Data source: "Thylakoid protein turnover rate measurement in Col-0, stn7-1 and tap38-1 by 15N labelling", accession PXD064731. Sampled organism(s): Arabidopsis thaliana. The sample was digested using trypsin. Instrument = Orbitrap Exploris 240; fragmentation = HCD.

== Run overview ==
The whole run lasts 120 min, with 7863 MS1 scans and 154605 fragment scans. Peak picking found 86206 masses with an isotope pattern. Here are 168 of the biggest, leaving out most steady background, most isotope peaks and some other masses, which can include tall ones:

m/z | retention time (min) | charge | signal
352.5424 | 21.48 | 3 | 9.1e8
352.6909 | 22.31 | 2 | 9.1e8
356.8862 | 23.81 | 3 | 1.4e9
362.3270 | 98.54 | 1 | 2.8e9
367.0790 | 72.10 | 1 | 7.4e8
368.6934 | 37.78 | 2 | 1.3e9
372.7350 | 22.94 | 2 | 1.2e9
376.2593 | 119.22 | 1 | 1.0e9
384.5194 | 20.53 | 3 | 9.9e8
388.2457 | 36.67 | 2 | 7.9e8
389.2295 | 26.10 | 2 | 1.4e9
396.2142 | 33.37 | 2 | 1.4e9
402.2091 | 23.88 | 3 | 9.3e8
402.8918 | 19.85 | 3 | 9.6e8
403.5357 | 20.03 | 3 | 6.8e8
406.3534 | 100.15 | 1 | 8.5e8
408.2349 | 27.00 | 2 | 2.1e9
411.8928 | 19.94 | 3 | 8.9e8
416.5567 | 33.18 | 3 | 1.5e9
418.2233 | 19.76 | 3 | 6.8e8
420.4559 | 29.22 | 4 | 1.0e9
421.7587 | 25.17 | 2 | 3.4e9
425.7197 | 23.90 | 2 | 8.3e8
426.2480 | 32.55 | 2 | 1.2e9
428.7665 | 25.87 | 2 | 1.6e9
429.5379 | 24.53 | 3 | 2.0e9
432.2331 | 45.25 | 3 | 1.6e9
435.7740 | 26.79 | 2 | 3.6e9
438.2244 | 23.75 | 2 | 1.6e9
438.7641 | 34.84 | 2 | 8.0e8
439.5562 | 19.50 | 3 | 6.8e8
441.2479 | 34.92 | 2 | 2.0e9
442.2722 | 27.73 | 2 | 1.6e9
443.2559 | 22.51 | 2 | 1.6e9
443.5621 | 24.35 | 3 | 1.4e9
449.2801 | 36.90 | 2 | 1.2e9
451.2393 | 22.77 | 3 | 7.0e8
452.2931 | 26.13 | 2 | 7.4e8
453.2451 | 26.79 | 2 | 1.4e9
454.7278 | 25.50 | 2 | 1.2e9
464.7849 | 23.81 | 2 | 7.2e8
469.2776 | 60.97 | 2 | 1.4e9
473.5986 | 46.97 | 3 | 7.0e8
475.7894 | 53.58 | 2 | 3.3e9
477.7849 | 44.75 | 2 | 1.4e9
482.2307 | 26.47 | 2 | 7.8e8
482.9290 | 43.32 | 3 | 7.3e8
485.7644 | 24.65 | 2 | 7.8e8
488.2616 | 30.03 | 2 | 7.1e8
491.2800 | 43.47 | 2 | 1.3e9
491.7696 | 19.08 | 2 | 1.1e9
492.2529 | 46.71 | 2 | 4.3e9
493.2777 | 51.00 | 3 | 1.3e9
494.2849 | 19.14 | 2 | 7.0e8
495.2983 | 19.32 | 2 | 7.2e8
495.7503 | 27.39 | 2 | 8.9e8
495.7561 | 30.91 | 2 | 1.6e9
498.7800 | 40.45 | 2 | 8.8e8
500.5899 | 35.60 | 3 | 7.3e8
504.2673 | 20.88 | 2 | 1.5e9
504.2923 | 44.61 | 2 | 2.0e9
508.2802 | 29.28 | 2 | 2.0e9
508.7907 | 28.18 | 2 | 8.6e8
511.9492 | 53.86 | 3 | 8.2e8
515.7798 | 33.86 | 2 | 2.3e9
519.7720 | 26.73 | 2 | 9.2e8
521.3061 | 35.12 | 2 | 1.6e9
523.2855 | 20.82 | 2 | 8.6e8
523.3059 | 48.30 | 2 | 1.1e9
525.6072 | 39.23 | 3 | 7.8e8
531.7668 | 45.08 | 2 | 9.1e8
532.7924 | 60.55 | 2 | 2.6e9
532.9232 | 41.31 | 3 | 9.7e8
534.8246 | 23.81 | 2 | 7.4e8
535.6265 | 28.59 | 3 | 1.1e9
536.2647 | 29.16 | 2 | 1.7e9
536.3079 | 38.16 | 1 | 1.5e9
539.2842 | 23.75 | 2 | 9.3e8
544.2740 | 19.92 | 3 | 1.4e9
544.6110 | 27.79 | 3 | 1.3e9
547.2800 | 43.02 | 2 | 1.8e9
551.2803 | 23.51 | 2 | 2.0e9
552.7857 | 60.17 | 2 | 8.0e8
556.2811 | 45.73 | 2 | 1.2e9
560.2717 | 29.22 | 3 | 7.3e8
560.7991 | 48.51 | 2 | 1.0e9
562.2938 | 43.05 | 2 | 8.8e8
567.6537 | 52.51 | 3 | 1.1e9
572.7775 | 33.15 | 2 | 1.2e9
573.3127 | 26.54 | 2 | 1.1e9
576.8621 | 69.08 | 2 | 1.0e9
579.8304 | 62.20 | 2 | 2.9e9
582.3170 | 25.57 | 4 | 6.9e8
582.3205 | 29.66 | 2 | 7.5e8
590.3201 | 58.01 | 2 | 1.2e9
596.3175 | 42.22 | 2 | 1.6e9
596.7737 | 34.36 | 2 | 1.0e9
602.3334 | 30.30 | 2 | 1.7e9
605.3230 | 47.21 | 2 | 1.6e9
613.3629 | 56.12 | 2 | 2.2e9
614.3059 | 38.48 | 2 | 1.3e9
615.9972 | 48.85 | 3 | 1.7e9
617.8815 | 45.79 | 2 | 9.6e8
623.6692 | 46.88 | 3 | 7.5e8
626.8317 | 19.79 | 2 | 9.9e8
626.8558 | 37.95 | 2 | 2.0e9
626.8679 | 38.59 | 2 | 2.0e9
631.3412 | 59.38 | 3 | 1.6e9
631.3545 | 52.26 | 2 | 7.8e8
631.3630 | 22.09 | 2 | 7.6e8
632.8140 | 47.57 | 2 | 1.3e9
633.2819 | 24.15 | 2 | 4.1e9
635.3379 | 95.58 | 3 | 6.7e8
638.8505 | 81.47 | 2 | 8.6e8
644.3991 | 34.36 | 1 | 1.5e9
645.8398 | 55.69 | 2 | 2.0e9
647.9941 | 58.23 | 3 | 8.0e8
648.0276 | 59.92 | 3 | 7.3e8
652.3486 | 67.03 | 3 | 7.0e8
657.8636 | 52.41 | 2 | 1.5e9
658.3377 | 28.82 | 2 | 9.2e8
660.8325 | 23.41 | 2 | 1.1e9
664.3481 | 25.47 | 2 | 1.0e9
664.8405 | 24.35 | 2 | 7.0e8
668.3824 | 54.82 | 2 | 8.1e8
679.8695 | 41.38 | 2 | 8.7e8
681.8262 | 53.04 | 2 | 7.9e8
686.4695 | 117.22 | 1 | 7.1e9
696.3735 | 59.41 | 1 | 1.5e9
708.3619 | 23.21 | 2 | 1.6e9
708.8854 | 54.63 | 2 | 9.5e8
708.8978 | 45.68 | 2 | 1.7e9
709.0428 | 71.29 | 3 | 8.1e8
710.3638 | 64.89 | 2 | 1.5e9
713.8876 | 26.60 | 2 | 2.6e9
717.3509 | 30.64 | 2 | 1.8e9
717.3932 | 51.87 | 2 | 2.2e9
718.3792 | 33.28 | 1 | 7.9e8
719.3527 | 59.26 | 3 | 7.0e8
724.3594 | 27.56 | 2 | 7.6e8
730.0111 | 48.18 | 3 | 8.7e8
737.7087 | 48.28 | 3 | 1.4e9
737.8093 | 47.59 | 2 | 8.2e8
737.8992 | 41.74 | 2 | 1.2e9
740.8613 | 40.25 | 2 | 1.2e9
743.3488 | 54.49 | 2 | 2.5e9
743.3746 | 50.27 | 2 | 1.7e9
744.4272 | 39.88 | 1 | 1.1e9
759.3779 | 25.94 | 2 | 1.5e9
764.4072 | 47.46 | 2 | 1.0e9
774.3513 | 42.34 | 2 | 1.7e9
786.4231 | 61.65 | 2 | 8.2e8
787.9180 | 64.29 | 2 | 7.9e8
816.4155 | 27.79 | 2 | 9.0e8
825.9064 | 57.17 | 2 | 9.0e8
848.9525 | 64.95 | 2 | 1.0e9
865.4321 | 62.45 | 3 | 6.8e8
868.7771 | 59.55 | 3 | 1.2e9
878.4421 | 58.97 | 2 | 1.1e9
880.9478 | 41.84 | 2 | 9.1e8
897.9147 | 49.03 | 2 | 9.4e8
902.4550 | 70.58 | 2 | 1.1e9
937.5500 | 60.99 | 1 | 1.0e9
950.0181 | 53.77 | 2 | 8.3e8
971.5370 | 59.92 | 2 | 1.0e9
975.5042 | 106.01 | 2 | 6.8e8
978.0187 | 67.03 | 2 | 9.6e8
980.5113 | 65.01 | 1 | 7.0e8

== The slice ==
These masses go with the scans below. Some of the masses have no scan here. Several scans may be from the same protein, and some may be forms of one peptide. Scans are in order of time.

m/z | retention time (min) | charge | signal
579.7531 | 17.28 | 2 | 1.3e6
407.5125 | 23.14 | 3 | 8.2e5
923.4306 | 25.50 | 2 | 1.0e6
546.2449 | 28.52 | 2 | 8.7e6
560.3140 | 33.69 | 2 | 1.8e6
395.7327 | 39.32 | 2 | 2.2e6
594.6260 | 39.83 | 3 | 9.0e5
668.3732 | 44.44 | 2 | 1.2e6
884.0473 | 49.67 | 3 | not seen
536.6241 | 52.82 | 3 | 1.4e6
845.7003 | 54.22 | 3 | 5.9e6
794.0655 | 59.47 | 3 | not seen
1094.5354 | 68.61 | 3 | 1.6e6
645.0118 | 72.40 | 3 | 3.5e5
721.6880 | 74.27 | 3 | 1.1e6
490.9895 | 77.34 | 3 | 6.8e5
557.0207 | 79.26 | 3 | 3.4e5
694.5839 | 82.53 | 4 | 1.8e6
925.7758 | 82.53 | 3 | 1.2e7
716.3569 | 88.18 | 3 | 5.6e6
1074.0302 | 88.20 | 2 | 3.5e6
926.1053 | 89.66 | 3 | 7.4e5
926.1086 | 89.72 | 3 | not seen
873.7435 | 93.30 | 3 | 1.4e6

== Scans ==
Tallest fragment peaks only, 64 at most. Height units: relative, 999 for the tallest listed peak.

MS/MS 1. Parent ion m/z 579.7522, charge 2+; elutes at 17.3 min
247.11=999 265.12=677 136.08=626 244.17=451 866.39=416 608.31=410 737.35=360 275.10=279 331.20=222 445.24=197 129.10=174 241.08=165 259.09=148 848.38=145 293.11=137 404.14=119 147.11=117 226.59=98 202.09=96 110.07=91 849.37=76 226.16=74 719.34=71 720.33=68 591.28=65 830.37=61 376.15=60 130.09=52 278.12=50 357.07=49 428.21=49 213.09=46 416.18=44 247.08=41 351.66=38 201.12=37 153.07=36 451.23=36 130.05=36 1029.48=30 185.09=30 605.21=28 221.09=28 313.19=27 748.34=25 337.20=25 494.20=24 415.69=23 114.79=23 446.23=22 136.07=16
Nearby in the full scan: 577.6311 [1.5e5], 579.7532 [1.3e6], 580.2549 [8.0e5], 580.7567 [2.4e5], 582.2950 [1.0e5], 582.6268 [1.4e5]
Interpretation: EYEEYNSPK
Probability correct: 99%
Not ruled out: none close
Protein: Light-regulated protein 1, chloroplastic (LIR1, Q96500)
Explained peaks:
- 129.10: y(1)-H2O
- 130.09: y(1)-NH3
- 136.08: imm Y
- 147.11: y(1)
- 185.09: internal SP
- 226.16: y(2)-H2O
- 241.08: internal EE-H2O
- 244.17: y(2)
- 259.09: internal EE
- 265.12: a(2)
- 275.10: b(2)-H2O
- 278.12: internal YN
- 293.11: b(2)
- 313.19: y(3)-H2O
- 331.20: y(3)
- 404.14: b(3)-H2O
- 428.21: y(4)-NH3
- 445.24: y(4)
- 591.28: y(5)-NH3
- 608.31: y(5)
- 719.34: y(6)-H2O
- 720.33: y(6)-NH3
- 737.35: y(6)
- 848.38: y(7)-H2O
- 849.37: y(7)-NH3
- 866.39: y(7)

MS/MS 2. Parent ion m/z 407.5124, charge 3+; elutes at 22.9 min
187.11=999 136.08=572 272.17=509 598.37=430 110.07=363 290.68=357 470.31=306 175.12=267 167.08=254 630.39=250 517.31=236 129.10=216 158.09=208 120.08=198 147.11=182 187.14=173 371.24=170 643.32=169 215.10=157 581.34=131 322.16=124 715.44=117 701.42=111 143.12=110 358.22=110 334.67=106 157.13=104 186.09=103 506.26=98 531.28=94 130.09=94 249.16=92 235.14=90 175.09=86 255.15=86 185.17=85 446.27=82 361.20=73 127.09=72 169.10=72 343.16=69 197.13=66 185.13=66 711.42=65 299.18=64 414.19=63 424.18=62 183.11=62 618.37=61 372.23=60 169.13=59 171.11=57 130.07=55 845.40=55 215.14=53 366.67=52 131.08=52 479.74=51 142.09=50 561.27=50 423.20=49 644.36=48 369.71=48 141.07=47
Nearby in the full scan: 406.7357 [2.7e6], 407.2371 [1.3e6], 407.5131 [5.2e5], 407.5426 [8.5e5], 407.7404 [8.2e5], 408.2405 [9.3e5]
Interpretation: EMLDHM[Oxidation]SWR
Probability correct: 90%
Not ruled out: none close
Protein: Photosynthetic NDH subunit of lumenal location 2, chloroplastic (PNSL2, Q9XI73)
Explained peaks:
- 110.07: imm H
- 158.09: y(1)-NH3
- 175.12: y(1)
- 334.67: y(5)-CH4SO 2+
- 361.20: y(2)
- 366.67: y(5) 2+
- 424.18: y(6) 2+

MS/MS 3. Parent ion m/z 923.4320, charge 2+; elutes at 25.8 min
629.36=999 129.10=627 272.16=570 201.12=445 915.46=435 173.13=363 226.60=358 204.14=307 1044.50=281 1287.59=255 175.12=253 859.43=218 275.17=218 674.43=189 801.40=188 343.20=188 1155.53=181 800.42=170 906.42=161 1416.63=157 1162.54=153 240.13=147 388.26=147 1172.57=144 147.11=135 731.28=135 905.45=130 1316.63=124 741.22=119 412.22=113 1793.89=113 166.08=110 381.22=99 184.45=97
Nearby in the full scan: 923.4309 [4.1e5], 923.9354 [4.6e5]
Interpretation: SLAASEDQEN[Deamidated]GNPGSLAGK
Probability correct: 90%
Not ruled out: SLAASEDQENGN[Deamidated]PGSLAGK (confidence 10%)
The doubt is over which residue is modified.
Protein: Ras-related protein RABA4a (RABA4A, Q9FJN8)
Explained peaks for the leading candidate:
- 129.10: y(1)-H2O
- 147.11: y(1)
- 173.13: a(2)
- 201.12: b(2)
- 204.14: y(2)
- 272.16: b(3)
- 275.17: y(3)
- 343.20: b(4)
- 388.26: y(4)
- 412.22: b(5)-H2O
- 629.36: y(7)
- 800.42: y(9)
- 915.46: y(10)
- 1044.50: y(11)
- 1155.53: y(12)-NH3
- 1287.59: y(13)
- 1416.63: y(14)

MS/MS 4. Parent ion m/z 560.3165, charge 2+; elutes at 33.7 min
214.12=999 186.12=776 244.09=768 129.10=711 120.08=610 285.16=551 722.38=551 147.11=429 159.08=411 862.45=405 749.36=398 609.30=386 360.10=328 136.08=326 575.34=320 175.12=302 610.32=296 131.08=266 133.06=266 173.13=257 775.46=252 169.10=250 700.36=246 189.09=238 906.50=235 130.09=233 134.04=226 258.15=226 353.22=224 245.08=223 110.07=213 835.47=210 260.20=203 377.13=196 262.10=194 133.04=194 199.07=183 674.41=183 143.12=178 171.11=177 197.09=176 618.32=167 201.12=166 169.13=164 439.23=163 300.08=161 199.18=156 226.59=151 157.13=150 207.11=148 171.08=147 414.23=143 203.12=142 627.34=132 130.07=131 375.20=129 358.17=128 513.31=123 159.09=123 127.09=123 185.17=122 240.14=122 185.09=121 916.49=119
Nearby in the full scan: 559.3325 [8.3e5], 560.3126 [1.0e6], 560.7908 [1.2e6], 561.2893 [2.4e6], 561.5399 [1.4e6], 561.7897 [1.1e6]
Interpretation: VNAIISFNNK
Probability correct: 99%
Not ruled out: none close
Protein: Initiation factor 4F subunit (DUF1350) (T18D12_110, Q9M236)
Explained peaks:
- 120.08: imm F
- 129.10: y(1)-H2O
- 130.09: y(1)-NH3
- 147.11: y(1)
- 186.12: a(2)
- 197.09: b(2)-NH3
- 214.12: b(2)
- 285.16: b(3)
- 358.17: y(3)-NH3
- 375.20: y(3)
- 609.30: y(5)
- 722.38: y(6)
- 835.47: y(7)
- 906.50: y(8)
Likely also present: SAVLMNLESR [z=2] - b(2) 159.08, y(1) 175.12, b(3) 258.15, y(5) 618.32, y(6) 749.36, y(7) 862.45

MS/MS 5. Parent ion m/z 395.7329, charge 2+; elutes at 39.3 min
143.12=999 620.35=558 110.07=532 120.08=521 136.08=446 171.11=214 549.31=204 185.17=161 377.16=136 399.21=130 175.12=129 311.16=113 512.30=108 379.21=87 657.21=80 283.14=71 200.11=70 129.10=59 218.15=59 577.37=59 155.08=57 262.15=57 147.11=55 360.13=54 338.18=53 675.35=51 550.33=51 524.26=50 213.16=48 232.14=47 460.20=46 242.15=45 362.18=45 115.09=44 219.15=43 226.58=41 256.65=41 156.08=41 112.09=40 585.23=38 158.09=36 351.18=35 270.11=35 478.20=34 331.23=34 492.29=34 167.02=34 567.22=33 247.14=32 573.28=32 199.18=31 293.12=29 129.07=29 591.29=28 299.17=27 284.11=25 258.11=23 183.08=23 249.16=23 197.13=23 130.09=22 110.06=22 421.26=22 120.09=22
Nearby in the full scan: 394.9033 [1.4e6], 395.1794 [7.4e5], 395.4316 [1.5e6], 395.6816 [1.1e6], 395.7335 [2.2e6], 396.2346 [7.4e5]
Interpretation: GIAGLFGR
Probability correct: 99%
Not ruled out: none close
Protein: Indole-3-glycerol phosphate synthase, chloroplastic (IGPS, P49572)
Explained peaks:
- 112.09: imm R-NH3
- 120.08: imm F
- 129.07: internal AG
- 143.12: a(2)
- 158.09: y(1)-NH3
- 171.11: b(2)
- 175.12: y(1)
- 232.14: y(2)
- 242.15: b(3)
- 299.17: b(4)
- 362.18: y(3)-NH3
- 379.21: y(3)
- 492.29: y(4)
- 549.31: y(5)
- 620.35: y(6)

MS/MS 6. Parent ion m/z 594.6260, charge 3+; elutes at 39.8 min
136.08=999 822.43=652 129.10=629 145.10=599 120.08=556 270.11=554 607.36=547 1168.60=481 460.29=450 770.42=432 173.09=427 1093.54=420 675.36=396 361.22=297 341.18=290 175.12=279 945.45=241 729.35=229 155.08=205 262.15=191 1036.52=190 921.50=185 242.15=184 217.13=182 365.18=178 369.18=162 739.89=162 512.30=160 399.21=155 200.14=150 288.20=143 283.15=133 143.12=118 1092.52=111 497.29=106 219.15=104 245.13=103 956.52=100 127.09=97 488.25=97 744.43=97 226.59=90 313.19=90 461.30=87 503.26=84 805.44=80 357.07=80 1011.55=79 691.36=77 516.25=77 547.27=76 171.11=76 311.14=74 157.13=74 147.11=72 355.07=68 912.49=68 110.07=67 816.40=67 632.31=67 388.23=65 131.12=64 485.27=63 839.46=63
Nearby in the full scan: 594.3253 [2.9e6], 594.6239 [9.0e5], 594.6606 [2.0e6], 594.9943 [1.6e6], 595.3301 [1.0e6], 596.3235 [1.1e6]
Interpretation: EKYFMPGLSPEDAAAR
Probability correct: 90%
Not ruled out: none close
Protein: Photosynthetic NDH subunit of lumenal location 2, chloroplastic (PNSL2, Q9XI73)
Explained peaks:
- 120.08: imm F
- 136.08: imm Y
- 175.12: y(1)
- 365.18: y(7) 2+
- 388.23: y(4)
- 503.26: y(5)
- 632.31: y(6)
- 729.35: y(7)
- 816.40: y(8)

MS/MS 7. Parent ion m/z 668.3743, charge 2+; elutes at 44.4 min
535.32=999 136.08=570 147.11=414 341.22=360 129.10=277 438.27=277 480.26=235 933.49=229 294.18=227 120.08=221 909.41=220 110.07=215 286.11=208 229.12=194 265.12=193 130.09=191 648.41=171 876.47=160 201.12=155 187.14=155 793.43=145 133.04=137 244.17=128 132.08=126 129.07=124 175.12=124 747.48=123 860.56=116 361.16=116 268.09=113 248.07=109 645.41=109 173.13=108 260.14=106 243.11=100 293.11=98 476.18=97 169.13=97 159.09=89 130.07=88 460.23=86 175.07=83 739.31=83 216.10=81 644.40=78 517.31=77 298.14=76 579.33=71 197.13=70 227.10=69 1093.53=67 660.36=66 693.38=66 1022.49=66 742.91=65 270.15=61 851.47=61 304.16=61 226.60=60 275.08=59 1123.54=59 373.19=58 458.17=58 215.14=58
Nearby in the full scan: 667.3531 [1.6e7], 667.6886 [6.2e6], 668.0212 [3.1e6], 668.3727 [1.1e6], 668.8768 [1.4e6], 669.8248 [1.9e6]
Interpretation: LDSC[Carbamidomethyl]LVIPPPPK
Probability correct: 99%
Not ruled out: none close
Protein: Initiation factor 4F subunit (DUF1350) (T18D12_110, Q9M236)
Explained peaks:
- 129.10: y(1)-H2O
- 130.09: y(1)-NH3
- 133.04: imm C(cam)
- 147.11: y(1)
- 201.12: a(2)
- 229.12: b(2)
- 244.17: y(2)
- 298.14: b(3)-H2O
- 341.22: y(3)
- 361.16: internal SC[Carbamidomethyl]L
- 373.19: internal C[Carbamidomethyl]LV
- 438.27: y(4)
- 458.17: b(4)-H2O
- 476.18: b(4)
- 535.32: y(5)
- 648.41: y(6)
- 747.48: y(7)
- 860.56: y(8)

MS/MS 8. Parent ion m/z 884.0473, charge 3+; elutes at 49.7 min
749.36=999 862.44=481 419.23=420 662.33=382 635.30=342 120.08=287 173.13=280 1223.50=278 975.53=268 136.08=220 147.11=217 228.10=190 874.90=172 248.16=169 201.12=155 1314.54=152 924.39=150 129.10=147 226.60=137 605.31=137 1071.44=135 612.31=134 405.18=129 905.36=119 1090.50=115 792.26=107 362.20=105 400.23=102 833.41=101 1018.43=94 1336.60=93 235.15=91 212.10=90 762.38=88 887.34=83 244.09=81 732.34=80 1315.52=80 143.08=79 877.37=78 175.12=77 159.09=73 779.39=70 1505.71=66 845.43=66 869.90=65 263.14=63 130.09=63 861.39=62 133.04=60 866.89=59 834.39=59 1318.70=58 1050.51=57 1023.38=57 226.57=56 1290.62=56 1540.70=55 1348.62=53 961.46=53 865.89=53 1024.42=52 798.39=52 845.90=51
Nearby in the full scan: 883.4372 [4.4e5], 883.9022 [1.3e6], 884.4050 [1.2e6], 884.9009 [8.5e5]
Interpretation: TVFREEAC[Carbamidomethyl]DDLGGEFC[Carbamidomethyl]EPDFQ[Deamidated]K
Probability correct: 85%
Not ruled out: none close
Protein: Light-regulated protein 1, chloroplastic (LIR1, Q96500)
Explained peaks:
- 120.08: imm F
- 129.10: y(1)-H2O
- 130.09: y(1)-NH3
- 133.04: imm C(cam)
- 147.11: y(1)
- 173.13: a(2)
- 201.12: b(2)
- 244.09: internal GGE
- 635.30: y(5)
- 762.38: b(6)
- 833.41: b(7)
- 924.39: y(7)
- 1071.44: y(8)
- 1223.50: b(10)
- 1314.54: y(11)
- 1336.60: b(11)

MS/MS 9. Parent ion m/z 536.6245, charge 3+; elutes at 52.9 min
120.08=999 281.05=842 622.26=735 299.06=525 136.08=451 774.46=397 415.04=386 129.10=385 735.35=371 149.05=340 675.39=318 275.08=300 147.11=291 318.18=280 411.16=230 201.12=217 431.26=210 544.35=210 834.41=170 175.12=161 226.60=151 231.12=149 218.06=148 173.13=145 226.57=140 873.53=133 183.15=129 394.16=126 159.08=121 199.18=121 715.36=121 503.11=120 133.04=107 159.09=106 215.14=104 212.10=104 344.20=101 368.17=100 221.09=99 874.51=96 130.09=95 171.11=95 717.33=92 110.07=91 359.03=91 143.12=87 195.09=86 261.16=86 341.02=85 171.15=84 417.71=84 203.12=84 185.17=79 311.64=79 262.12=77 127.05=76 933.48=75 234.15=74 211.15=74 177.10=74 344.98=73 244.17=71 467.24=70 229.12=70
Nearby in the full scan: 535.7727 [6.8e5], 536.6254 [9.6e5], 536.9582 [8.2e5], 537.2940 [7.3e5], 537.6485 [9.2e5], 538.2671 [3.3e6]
Interpretation: GHTDPNIVVMLIGNK
Probability correct: 99%
Not ruled out: none close
Protein: Ras-related protein RABA1a (RABA1A, P28185)
Explained peaks:
- 110.07: imm H
- 129.10: y(1)-H2O
- 130.09: y(1)-NH3
- 147.11: y(1)
- 195.09: b(2)
- 261.16: y(2)
- 311.64: b(6) 2+
- 318.18: y(3)
- 344.20: internal VML
- 368.17: b(7) 2+
- 411.16: b(4)
- 417.71: b(8) 2+
- 431.26: y(4)
- 467.24: b(9) 2+
- 544.35: y(5)
- 622.26: b(6)
- 675.39: y(6)
- 717.33: b(7)-H2O
- 735.35: b(7)
- 774.46: y(7)
- 834.41: b(8)
- 873.53: y(8)
- 933.48: b(9)

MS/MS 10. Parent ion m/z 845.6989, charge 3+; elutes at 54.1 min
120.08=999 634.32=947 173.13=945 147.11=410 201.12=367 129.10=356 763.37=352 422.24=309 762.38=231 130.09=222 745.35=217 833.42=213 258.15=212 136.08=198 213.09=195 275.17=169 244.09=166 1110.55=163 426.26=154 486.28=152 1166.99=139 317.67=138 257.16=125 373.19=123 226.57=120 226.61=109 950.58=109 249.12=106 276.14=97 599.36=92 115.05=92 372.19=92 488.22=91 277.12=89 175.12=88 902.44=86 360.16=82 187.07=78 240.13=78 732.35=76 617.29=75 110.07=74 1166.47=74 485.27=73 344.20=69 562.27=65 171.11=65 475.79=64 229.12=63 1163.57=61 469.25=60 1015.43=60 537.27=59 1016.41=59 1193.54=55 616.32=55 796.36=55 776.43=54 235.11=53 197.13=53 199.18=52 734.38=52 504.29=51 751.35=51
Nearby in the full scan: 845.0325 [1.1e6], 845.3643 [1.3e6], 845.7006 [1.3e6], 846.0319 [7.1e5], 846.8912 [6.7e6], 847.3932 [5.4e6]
Against scan 8, this peptide measures about 115.05 Da lighter. Recurring here: scan 8's b(2), b(6), b(7) and y(1).
Interpretation: TVFREEACDDLGGEFCEPDFQK
Probability correct: 99%
Not ruled out: none close
Protein: Light-regulated protein 1, chloroplastic (LIR1, Q96500)
Explained peaks:
- 115.05: internal GG
- 120.08: imm F
- 129.10: y(1)-H2O
- 130.09: y(1)-NH3
- 147.11: y(1)
- 171.11: internal LG
- 173.13: a(2)
- 187.07: internal GE
- 201.12: b(2)
- 213.09: internal PD
- 229.12: internal DL
- 244.09: internal GGE
- 249.12: internal EF-CO
- 257.16: y(2)-H2O
- 258.15: y(2)-NH3
- 275.17: y(2)
- 276.14: internal FQ
- 277.12: internal EF
- 317.67: y(5) 2+
- 360.16: internal PDF
- 422.24: y(3)
- 486.28: b(4)-H2O
- 488.22: internal PDFQ
- 504.29: b(4)
- 537.27: y(4)
- 562.27: internal FREE
- 616.32: b(5)-NH3
- 617.29: y(5)-NH3
- 634.32: y(5)
- 734.38: a(6)
- 745.35: b(6)-NH3
- 762.38: b(6)
- 763.37: y(6)
- 833.42: b(7)
- 1016.41: y(18) 2+
- 1166.47: b(10)

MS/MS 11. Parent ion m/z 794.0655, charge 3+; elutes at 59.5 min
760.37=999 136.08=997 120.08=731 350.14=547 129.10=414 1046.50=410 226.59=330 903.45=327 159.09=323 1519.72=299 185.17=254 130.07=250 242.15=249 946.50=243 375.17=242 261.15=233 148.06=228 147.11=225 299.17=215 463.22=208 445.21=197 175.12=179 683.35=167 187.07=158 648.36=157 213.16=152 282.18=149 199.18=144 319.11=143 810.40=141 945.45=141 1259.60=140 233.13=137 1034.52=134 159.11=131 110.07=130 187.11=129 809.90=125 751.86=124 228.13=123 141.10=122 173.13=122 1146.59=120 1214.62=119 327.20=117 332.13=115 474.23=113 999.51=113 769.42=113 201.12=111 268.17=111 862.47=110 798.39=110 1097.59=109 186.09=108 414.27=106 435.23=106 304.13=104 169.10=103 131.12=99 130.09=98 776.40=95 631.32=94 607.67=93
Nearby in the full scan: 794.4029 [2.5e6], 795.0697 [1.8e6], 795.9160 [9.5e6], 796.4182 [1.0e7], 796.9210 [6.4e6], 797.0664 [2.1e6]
Interpretation: EGYLIVSVPYNVTFDHEQAAK
Probability correct: 99%
Not ruled out: none close
Protein: Initiation factor 4F subunit (DUF1350) (T18D12_110, Q9M236)
Explained peaks:
- 110.07: imm H
- 120.08: imm F
- 129.10: y(1)-H2O
- 130.09: y(1)-NH3
- 136.08: imm Y
- 147.11: y(1)
- 159.11: internal VS-CO
- 169.10: internal VS-H2O
- 185.17: internal IV-CO
- 187.07: b(2)
- 187.11: internal VS
- 201.12: y(2)-NH3
- 213.16: internal IV
- 332.13: b(3)-H2O
- 350.14: b(3)
- 375.17: internal PYN
- 435.23: a(4)
- 445.21: b(4)-H2O
- 463.22: b(4)
- 474.23: internal VPYN
- 683.35: y(6)
- 751.86: y(13)-NH3 2+
- 760.37: y(13) 2+
- 798.39: y(7)
- 809.90: y(14) 2+
- 810.40: y(14) 2+ 13C
- 945.45: y(8)
- 1046.50: y(9)
- 1259.60: y(11)
- 1519.72: y(13)

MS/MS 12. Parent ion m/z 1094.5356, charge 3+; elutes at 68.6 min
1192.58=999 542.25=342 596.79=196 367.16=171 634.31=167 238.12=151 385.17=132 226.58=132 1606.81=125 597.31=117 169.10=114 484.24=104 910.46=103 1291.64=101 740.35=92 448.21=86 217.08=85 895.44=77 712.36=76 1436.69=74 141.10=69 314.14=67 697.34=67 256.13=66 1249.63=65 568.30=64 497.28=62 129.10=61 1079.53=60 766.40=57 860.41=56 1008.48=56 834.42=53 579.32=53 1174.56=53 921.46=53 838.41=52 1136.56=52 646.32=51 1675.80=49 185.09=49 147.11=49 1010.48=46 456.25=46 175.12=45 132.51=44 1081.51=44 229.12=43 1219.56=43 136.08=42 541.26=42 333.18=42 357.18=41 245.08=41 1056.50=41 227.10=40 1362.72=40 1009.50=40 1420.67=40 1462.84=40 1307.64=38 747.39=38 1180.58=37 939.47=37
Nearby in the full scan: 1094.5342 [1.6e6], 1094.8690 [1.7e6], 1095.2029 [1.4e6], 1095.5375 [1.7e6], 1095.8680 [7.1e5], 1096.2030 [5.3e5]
Interpretation: AVPDTLDPTPEILDEPASEVPSSSSISVDADK
Probability correct: 99%
Not ruled out: none close
Protein: Small ribosomal subunit protein uS10c (RPS10, Q9LK61)
Explained peaks:
- 129.10: y(1)-H2O
- 141.10: internal PA-CO
- 147.11: y(1)
- 169.10: internal PA
- 185.09: internal PS
- 217.08: internal DT
- 227.10: internal PE
- 229.12: internal LD
- 238.12: internal PAS-H2O
- 245.08: internal DE
- 256.13: internal PAS
- 314.14: internal PDT
- 333.18: y(3)
- 385.17: internal EPAS
- 448.21: y(4)
- 456.25: a(5)
- 484.24: b(5)
- 542.25: internal PDTLD
- 568.30: internal PEILD
- 579.32: b(6)-H2O
- 596.79: y(12) 2+
- 634.31: y(6)
- 646.32: y(13) 2+
- 697.34: internal PEILDE
- 712.36: b(7)
- 747.39: y(7)
- 834.42: y(8)
- 838.41: y(17) 2+
- 910.46: b(9)
- 921.46: y(9)
- 1008.48: y(10)
- 1136.56: b(11)
- 1174.56: y(12)-H2O
- 1192.58: y(12)
- 1249.63: b(12)
- 1291.64: y(13)
- 1362.72: b(13)
- 1420.67: y(14)
- 1675.80: y(17)

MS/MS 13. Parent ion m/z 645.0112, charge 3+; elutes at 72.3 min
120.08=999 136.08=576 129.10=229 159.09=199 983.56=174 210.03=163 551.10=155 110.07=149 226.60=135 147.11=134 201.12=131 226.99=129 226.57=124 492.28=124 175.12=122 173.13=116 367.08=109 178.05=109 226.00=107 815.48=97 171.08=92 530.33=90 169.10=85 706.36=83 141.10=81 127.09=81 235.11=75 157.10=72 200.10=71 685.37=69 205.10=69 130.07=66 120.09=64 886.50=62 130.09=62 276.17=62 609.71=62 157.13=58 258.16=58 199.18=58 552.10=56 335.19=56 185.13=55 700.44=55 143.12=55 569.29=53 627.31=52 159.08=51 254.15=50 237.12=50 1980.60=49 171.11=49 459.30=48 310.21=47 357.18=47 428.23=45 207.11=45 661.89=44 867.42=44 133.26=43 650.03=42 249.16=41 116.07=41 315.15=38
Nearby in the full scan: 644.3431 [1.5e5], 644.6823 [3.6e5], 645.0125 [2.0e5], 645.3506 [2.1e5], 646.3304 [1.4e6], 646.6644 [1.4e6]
Interpretation: WQIGTVYTPADAVAQALK as its M+1 isotope
Probability correct: 99%
Not ruled out: none close
Protein: Initiation factor 4F subunit (DUF1350) (T18D12_110, Q9M236)
Explained peaks:
- 129.10: y(1)-H2O
- 130.09: y(1)-NH3
- 136.08: imm Y
- 147.11: y(1)
- 159.09: imm W
- 315.15: b(2)
- 428.23: b(3)
- 459.30: y(4)
- 492.28: y(10) 2+
- 530.33: y(5)
- 685.37: b(6)
- 700.44: y(7)
- 886.50: y(9)
- 983.56: y(10)

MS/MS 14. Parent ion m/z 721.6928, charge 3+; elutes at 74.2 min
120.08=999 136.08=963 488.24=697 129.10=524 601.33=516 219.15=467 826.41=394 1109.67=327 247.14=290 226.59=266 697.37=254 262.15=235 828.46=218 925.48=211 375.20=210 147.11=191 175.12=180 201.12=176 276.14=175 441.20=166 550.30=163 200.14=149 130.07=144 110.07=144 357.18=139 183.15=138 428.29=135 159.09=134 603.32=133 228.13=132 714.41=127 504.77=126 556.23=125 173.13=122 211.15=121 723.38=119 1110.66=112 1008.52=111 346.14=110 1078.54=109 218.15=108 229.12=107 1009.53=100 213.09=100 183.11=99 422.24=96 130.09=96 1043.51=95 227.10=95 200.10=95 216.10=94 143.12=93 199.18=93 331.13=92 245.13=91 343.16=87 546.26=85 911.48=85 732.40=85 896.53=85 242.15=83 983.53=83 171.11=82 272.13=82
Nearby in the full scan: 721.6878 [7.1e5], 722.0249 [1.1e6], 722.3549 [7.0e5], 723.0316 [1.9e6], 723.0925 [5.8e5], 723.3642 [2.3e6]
Interpretation: [Gln->pyro-Glu]-QAYLSQDLTNAM[Oxidation]NILPESR
Probability correct: 90%
Not ruled out: none close
Protein: Photosynthetic NDH subunit of lumenal location 2, chloroplastic (PNSL2, Q9XI73)
Explained peaks:
- 136.08: imm Y
- 175.12: y(1)
- 245.13: y(2)-NH3
- 262.15: y(2)
- 331.13: internal SQD
- 346.14: b(3)
- 357.18: internal QDL
- 488.24: y(4)
- 546.26: b(5)
- 601.33: y(5)
- 714.41: y(6)
- 828.46: y(7)

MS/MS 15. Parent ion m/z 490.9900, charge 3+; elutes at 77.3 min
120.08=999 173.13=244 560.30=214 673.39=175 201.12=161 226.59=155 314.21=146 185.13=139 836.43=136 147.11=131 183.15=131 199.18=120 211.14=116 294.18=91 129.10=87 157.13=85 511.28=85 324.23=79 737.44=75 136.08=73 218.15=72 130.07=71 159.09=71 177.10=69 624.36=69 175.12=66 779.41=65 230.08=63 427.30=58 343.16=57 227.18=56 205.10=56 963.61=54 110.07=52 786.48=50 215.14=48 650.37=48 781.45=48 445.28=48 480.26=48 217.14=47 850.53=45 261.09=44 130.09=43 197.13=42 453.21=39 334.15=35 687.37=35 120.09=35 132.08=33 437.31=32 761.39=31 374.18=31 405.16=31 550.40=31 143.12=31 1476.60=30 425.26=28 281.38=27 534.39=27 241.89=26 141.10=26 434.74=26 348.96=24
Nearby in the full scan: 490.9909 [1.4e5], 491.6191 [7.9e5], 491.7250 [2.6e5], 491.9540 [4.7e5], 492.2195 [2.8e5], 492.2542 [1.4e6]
Interpretation: LAIPLLLLIAQHR
Probability correct: 90%
Not ruled out: none close
Protein: THO complex subunit 2 (THO2, F4IAT2)
Explained peaks:
- 110.07: imm H
- 157.13: a(2)
- 175.12: y(1)
- 185.13: b(2)
- 511.28: y(4)
- 624.36: y(5)
- 737.44: y(6)
- 850.53: y(7)
- 963.61: y(8)

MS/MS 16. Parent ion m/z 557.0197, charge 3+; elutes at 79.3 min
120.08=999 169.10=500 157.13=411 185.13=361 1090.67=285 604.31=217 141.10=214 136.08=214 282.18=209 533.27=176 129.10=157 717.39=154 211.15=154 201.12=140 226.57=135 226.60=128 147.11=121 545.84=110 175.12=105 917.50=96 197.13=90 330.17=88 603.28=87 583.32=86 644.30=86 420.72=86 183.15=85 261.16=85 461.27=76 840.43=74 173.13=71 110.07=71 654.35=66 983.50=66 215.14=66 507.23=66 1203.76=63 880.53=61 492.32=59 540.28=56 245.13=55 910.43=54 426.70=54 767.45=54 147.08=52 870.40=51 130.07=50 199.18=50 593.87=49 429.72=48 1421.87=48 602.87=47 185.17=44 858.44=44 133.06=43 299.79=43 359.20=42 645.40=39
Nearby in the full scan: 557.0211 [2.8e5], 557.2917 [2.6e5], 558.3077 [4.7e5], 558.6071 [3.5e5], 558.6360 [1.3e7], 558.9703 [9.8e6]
Interpretation: ALLPALPLLIAHLGEK
Probability correct: 99%
Not ruled out: none close
Protein: Importin subunit alpha-9 (IMPA9, F4KF65)
Explained peaks:
- 110.07: imm H
- 129.10: y(1)-H2O
- 130.07: y(2)-NH3 2+
- 147.11: y(1)
- 157.13: a(2)
- 185.13: b(2)
- 282.18: internal LPA
- 492.32: internal PALPL
- 545.84: y(10) 2+
- 583.32: y(5)
- 593.87: y(11)-NH3 2+
- 654.35: y(6)
- 767.45: y(7)
- 880.53: y(8)
- 1090.67: y(10)
- 1203.76: y(11)

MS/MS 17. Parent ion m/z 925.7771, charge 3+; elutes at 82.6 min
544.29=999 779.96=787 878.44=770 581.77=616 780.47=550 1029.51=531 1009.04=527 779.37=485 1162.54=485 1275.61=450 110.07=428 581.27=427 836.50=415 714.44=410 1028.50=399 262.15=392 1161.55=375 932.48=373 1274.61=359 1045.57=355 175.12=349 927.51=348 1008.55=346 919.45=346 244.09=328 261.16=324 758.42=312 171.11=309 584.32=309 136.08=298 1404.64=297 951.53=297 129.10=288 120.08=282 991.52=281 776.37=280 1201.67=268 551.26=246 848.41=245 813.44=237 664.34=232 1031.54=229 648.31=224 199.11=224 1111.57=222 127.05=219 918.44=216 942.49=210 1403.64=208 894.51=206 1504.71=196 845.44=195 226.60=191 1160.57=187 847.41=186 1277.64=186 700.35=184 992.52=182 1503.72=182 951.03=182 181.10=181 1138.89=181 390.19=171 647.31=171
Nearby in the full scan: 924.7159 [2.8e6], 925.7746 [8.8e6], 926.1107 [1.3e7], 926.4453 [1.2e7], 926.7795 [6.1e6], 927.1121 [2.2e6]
Interpretation: RNDYVQAANELVENMSELDFYVR
Probability correct: 90%
Not ruled out: none close
Protein: Photosynthetic NDH subunit of lumenal location 2, chloroplastic (PNSL2, Q9XI73)
Explained peaks:
- 120.08: imm F
- 136.08: imm Y
- 175.12: y(1)
- 581.27: b(10) 2+
- 584.32: y(4)
- 648.31: b(5)
- 776.37: b(6)
- 847.41: b(7)
- 918.44: b(8)
- 1028.50: y(8)
- 1161.55: b(10)
- 1274.61: b(11)
- 1275.61: b(11) 13C

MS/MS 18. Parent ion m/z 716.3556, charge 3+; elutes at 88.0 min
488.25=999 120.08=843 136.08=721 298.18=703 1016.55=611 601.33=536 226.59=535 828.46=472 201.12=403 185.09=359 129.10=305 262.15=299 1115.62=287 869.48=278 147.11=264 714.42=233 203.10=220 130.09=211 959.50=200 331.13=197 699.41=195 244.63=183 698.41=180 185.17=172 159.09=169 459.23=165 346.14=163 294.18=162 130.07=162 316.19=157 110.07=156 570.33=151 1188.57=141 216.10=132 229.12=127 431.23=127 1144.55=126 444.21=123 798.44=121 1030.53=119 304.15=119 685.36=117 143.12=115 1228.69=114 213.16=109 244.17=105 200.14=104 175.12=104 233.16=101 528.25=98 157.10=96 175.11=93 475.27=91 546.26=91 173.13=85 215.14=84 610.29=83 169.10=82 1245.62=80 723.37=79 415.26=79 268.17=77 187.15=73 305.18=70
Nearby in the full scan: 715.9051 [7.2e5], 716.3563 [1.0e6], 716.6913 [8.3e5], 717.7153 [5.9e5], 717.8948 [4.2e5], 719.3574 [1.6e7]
Relative to scan 14, this peptide measures about 16.01 Da lighter. The peaks in common include that scan's b(3), b(5), y(1), y(2), y(4), y(5), y(6) and y(7).
Interpretation: [Gln->pyro-Glu]-QAYLSQDLTNAMNILPESR
Probability correct: 99%
Not ruled out: none close
Protein: Photosynthetic NDH subunit of lumenal location 2, chloroplastic (PNSL2, Q9XI73)
Explained peaks:
- 136.08: imm Y
- 175.12: y(1)
- 244.63: y(4) 2+
- 262.15: y(2)
- 331.13: internal SQD
- 346.14: b(3)
- 431.23: a(4)
- 444.21: internal LSQD
- 459.23: b(4)
- 488.25: y(4)
- 528.25: b(5)-H2O
- 546.26: b(5)
- 601.33: y(5)
- 714.42: y(6)
- 828.46: y(7)
- 959.50: y(8)
- 1030.53: y(9)
- 1188.57: b(11)
- 1245.62: y(11)
Likely also present: TTLVFALDYLFK [z=2] - y(1) 147.11, b(2) 203.10, y(2) 294.18, b(3) 316.19, b(4) 415.26, y(4) 570.33, y(5) 685.36, y(6) 798.44, y(7) 869.48, y(8) 1016.55, y(9) 1115.62

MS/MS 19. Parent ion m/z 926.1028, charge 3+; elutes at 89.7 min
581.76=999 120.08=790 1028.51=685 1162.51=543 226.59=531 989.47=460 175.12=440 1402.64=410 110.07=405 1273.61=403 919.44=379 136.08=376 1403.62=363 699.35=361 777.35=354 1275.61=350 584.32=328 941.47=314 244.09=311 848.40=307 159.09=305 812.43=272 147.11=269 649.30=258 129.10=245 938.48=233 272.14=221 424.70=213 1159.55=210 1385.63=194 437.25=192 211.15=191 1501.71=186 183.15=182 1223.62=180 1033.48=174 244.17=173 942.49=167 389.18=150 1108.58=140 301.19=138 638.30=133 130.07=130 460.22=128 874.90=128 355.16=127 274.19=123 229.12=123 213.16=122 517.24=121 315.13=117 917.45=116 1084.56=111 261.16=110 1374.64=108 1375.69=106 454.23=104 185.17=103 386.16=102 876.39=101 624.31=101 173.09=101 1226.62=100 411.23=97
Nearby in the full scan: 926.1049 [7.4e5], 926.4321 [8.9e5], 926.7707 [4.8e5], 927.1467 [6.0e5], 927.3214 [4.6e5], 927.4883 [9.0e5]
Compared with scan 17, the neutral mass is about 0.98 Da heavier. Recurring here: that scan's y(1), y(4) and y(8). Shifted by that mass: that scan's b(5) to 649.30, b(6) to 777.35, b(7) to 848.40, b(8) to 919.44, b(10) to 1162.51.
Interpretation: RN[Deamidated]DYVQAANELVENMSELDFYVR
Probability correct: 95%
Not ruled out: none close
Protein: Photosynthetic NDH subunit of lumenal location 2, chloroplastic (PNSL2, Q9XI73)
Explained peaks:
- 120.08: imm F
- 136.08: imm Y
- 175.12: y(1)
- 185.17: internal LV-CO
- 213.16: internal LV
- 229.12: internal VE
- 244.09: internal NE
- 272.14: b(2)
- 274.19: y(2)
- 315.13: internal ANE
- 389.18: b(6) 2+
- 424.70: b(7) 2+
- 437.25: y(3)
- 460.22: b(8) 2+
- 517.24: b(9) 2+
- 581.76: b(10) 2+
- 584.32: y(4)
- 638.30: b(11) 2+
- 649.30: b(5)
- 699.35: y(5)
- 777.35: b(6)
- 812.43: y(6)
- 848.40: b(7)
- 874.90: b(15) 2+
- 919.44: b(8)
- 941.47: y(7)
- 1028.51: y(8)
- 1033.48: b(9)
- 1159.55: y(9)
- 1162.51: b(10)
- 1273.61: y(10)
- 1275.61: b(11)
- 1374.64: b(12)
- 1385.63: y(11)-NH3
- 1402.64: y(11)
- 1501.71: y(12)

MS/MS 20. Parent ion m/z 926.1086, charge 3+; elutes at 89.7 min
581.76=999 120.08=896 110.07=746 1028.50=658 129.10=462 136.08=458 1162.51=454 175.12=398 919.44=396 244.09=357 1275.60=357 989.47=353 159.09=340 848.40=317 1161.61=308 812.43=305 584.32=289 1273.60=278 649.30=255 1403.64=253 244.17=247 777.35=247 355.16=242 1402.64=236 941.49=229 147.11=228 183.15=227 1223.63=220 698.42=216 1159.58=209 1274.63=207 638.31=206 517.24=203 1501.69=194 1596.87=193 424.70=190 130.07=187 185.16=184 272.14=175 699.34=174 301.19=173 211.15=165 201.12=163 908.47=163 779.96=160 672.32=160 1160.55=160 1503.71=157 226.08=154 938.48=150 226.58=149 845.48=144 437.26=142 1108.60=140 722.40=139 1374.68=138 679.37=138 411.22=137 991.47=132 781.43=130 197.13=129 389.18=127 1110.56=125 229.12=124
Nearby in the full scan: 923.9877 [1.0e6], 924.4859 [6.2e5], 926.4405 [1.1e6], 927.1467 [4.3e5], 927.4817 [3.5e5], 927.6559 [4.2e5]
The same precursor as scan 19 and at about the same time. Recurring here: scan 19's y(3), y(4), y(5), y(6), y(8), y(10), y(11) and y(12).
Interpretation: RN[Deamidated]DYVQAANELVENMSELDFYVR
Probability correct: 90%
Not ruled out: none close
Protein: Photosynthetic NDH subunit of lumenal location 2, chloroplastic (PNSL2, Q9XI73)
Explained peaks:
- 120.08: imm F
- 136.08: imm Y
- 175.12: y(1)
- 201.12: internal VE-CO
- 226.08: internal NE-H2O
- 229.12: internal VE
- 244.09: internal NE
- 272.14: b(2)
- 389.18: b(6) 2+
- 424.70: b(7) 2+
- 437.26: y(3)
- 517.24: b(9) 2+
- 581.76: b(10) 2+
- 584.32: y(4)
- 638.31: b(11) 2+
- 649.30: b(5)
- 699.34: y(5)
- 777.35: b(6)
- 812.43: y(6)
- 848.40: b(7)
- 919.44: b(8)
- 991.47: y(17)-H2O 2+
- 1028.50: y(8)
- 1162.51: b(10)
- 1273.60: y(10)
- 1275.60: b(11)
- 1374.68: b(12)
- 1402.64: y(11)
- 1403.64: y(11) 13C
- 1501.69: y(12)
- 1503.71: b(13)

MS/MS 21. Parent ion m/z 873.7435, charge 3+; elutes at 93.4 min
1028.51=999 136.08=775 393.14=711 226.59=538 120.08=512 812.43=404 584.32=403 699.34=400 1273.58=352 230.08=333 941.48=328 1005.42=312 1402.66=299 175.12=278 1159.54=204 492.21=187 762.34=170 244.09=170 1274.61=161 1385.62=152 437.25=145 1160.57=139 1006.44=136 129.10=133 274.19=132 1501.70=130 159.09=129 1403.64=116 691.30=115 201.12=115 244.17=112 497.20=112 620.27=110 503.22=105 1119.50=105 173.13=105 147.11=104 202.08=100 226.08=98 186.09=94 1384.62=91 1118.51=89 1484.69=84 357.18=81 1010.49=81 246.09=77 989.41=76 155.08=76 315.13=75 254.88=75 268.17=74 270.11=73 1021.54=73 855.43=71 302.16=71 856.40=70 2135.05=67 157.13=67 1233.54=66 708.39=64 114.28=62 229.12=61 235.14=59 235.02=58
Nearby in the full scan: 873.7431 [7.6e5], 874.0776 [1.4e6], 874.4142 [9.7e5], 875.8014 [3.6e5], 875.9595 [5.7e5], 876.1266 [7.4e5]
Against scan 17, this peptide measures about 156.10 Da lighter. Shared peaks include that scan's y(1), y(4) and y(8). Moved by the same mass: that scan's b(5) to 492.21 (b(4) here), b(6) to 620.27 (b(5) here), b(7) to 691.30 (b(6) here), b(8) to 762.34 (b(7) here), b(11) to 1118.51 (b(10) here).
Interpretation: NDYVQAANELVENMSELDFYVR
Probability correct: 99%
Not ruled out: none close
Protein: Photosynthetic NDH subunit of lumenal location 2, chloroplastic (PNSL2, Q9XI73)
Explained peaks:
- 120.08: imm F
- 136.08: imm Y
- 175.12: y(1)
- 186.09: internal AN
- 202.08: a(2)
- 226.08: internal NE-H2O
- 230.08: b(2)
- 244.09: internal NE
- 246.09: internal NM
- 274.19: y(2)
- 315.13: internal ANE
- 357.18: internal NEL
- 393.14: b(3)
- 437.25: y(3)
- 492.21: b(4)
- 584.32: y(4)
- 620.27: b(5)
- 691.30: b(6)
- 699.34: y(5)
- 762.34: b(7)
- 812.43: y(6)
- 941.48: y(7)
- 1005.42: b(9)
- 1010.49: y(8)-H2O
- 1028.51: y(8)
- 1118.51: b(10)
- 1159.54: y(9)
- 1273.58: y(10)
- 1384.62: y(11)-H2O
- 1385.62: y(11)-NH3
- 1402.66: y(11)
- 1484.69: y(12)-NH3
- 1501.70: y(12)

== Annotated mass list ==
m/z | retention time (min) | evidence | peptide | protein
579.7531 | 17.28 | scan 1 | EYEEYNSPK | LIR1
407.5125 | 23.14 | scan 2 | EMLDHM[Oxidation]SWR | PNSL2
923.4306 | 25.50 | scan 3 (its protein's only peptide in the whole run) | SLAASEDQEN[Deamidated]GNPGSLAGK (site uncertain) | RABA4A (rests on one peptide)
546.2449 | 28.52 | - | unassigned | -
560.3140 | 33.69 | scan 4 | VNAIISFNNK | Initiation factor 4F subunit (DUF1350) (Q9M236)
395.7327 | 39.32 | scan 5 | GIAGLFGR | IGPS
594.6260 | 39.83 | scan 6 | EKYFMPGLSPEDAAAR | PNSL2
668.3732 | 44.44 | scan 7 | LDSC[Carbamidomethyl]LVIPPPPK | Initiation factor 4F subunit (DUF1350) (Q9M236)
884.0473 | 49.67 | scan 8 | TVFREEAC[Carbamidomethyl]DDLGGEFC[Carbamidomethyl]EPDFQ[Deamidated]K | LIR1
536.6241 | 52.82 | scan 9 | GHTDPNIVVMLIGNK | RABA1A
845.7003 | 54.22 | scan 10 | TVFREEACDDLGGEFCEPDFQK | LIR1
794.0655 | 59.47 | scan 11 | EGYLIVSVPYNVTFDHEQAAK | Initiation factor 4F subunit (DUF1350) (Q9M236)
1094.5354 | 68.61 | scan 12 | AVPDTLDPTPEILDEPASEVPSSSSISVDADK | RPS10
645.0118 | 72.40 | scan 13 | WQIGTVYTPADAVAQALK as its M+1 isotope | Initiation factor 4F subunit (DUF1350) (Q9M236)
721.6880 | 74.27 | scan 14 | [Gln->pyro-Glu]-QAYLSQDLTNAM[Oxidation]NILPESR | PNSL2
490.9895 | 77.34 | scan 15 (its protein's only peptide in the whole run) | LAIPLLLLIAQHR | THO2 (rests on one peptide)
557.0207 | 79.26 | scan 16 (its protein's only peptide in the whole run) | ALLPALPLLIAHLGEK | IMPA9 (rests on one peptide)
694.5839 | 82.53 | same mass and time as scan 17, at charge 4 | RNDYVQAANELVENMSELDFYVR | PNSL2
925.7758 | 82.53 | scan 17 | RNDYVQAANELVENMSELDFYVR | PNSL2
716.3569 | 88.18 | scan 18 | [Gln->pyro-Glu]-QAYLSQDLTNAMNILPESR | PNSL2
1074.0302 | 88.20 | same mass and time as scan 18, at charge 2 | [Gln->pyro-Glu]-QAYLSQDLTNAMNILPESR | PNSL2
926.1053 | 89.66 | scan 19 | RN[Deamidated]DYVQAANELVENMSELDFYVR | PNSL2
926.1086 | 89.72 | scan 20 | RN[Deamidated]DYVQAANELVENMSELDFYVR | PNSL2
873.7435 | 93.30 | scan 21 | NDYVQAANELVENMSELDFYVR | PNSL2

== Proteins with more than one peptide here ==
- Scans 1, 8 and 10: 2 peptides of Light-regulated protein 1, chloroplastic (LIR1, Q96500). These scans cover residues 108-138 of its 141 residues.
- Scans 2, 6, 14, 17, 18, 19, 20 and 21: 5 peptides of Photosynthetic NDH subunit of lumenal location 2, chloroplastic (PNSL2, Q9XI73). These scans cover residues 77-92, 105-113 and 123-164 of its 190 residues.
- Scans 4, 7, 11 and 13: 4 peptides of Initiation factor 4F subunit (DUF1350) (T18D12_110, Q9M236). These scans cover residues 47-58, 92-112, 171-180 and 333-350 of its 373 residues.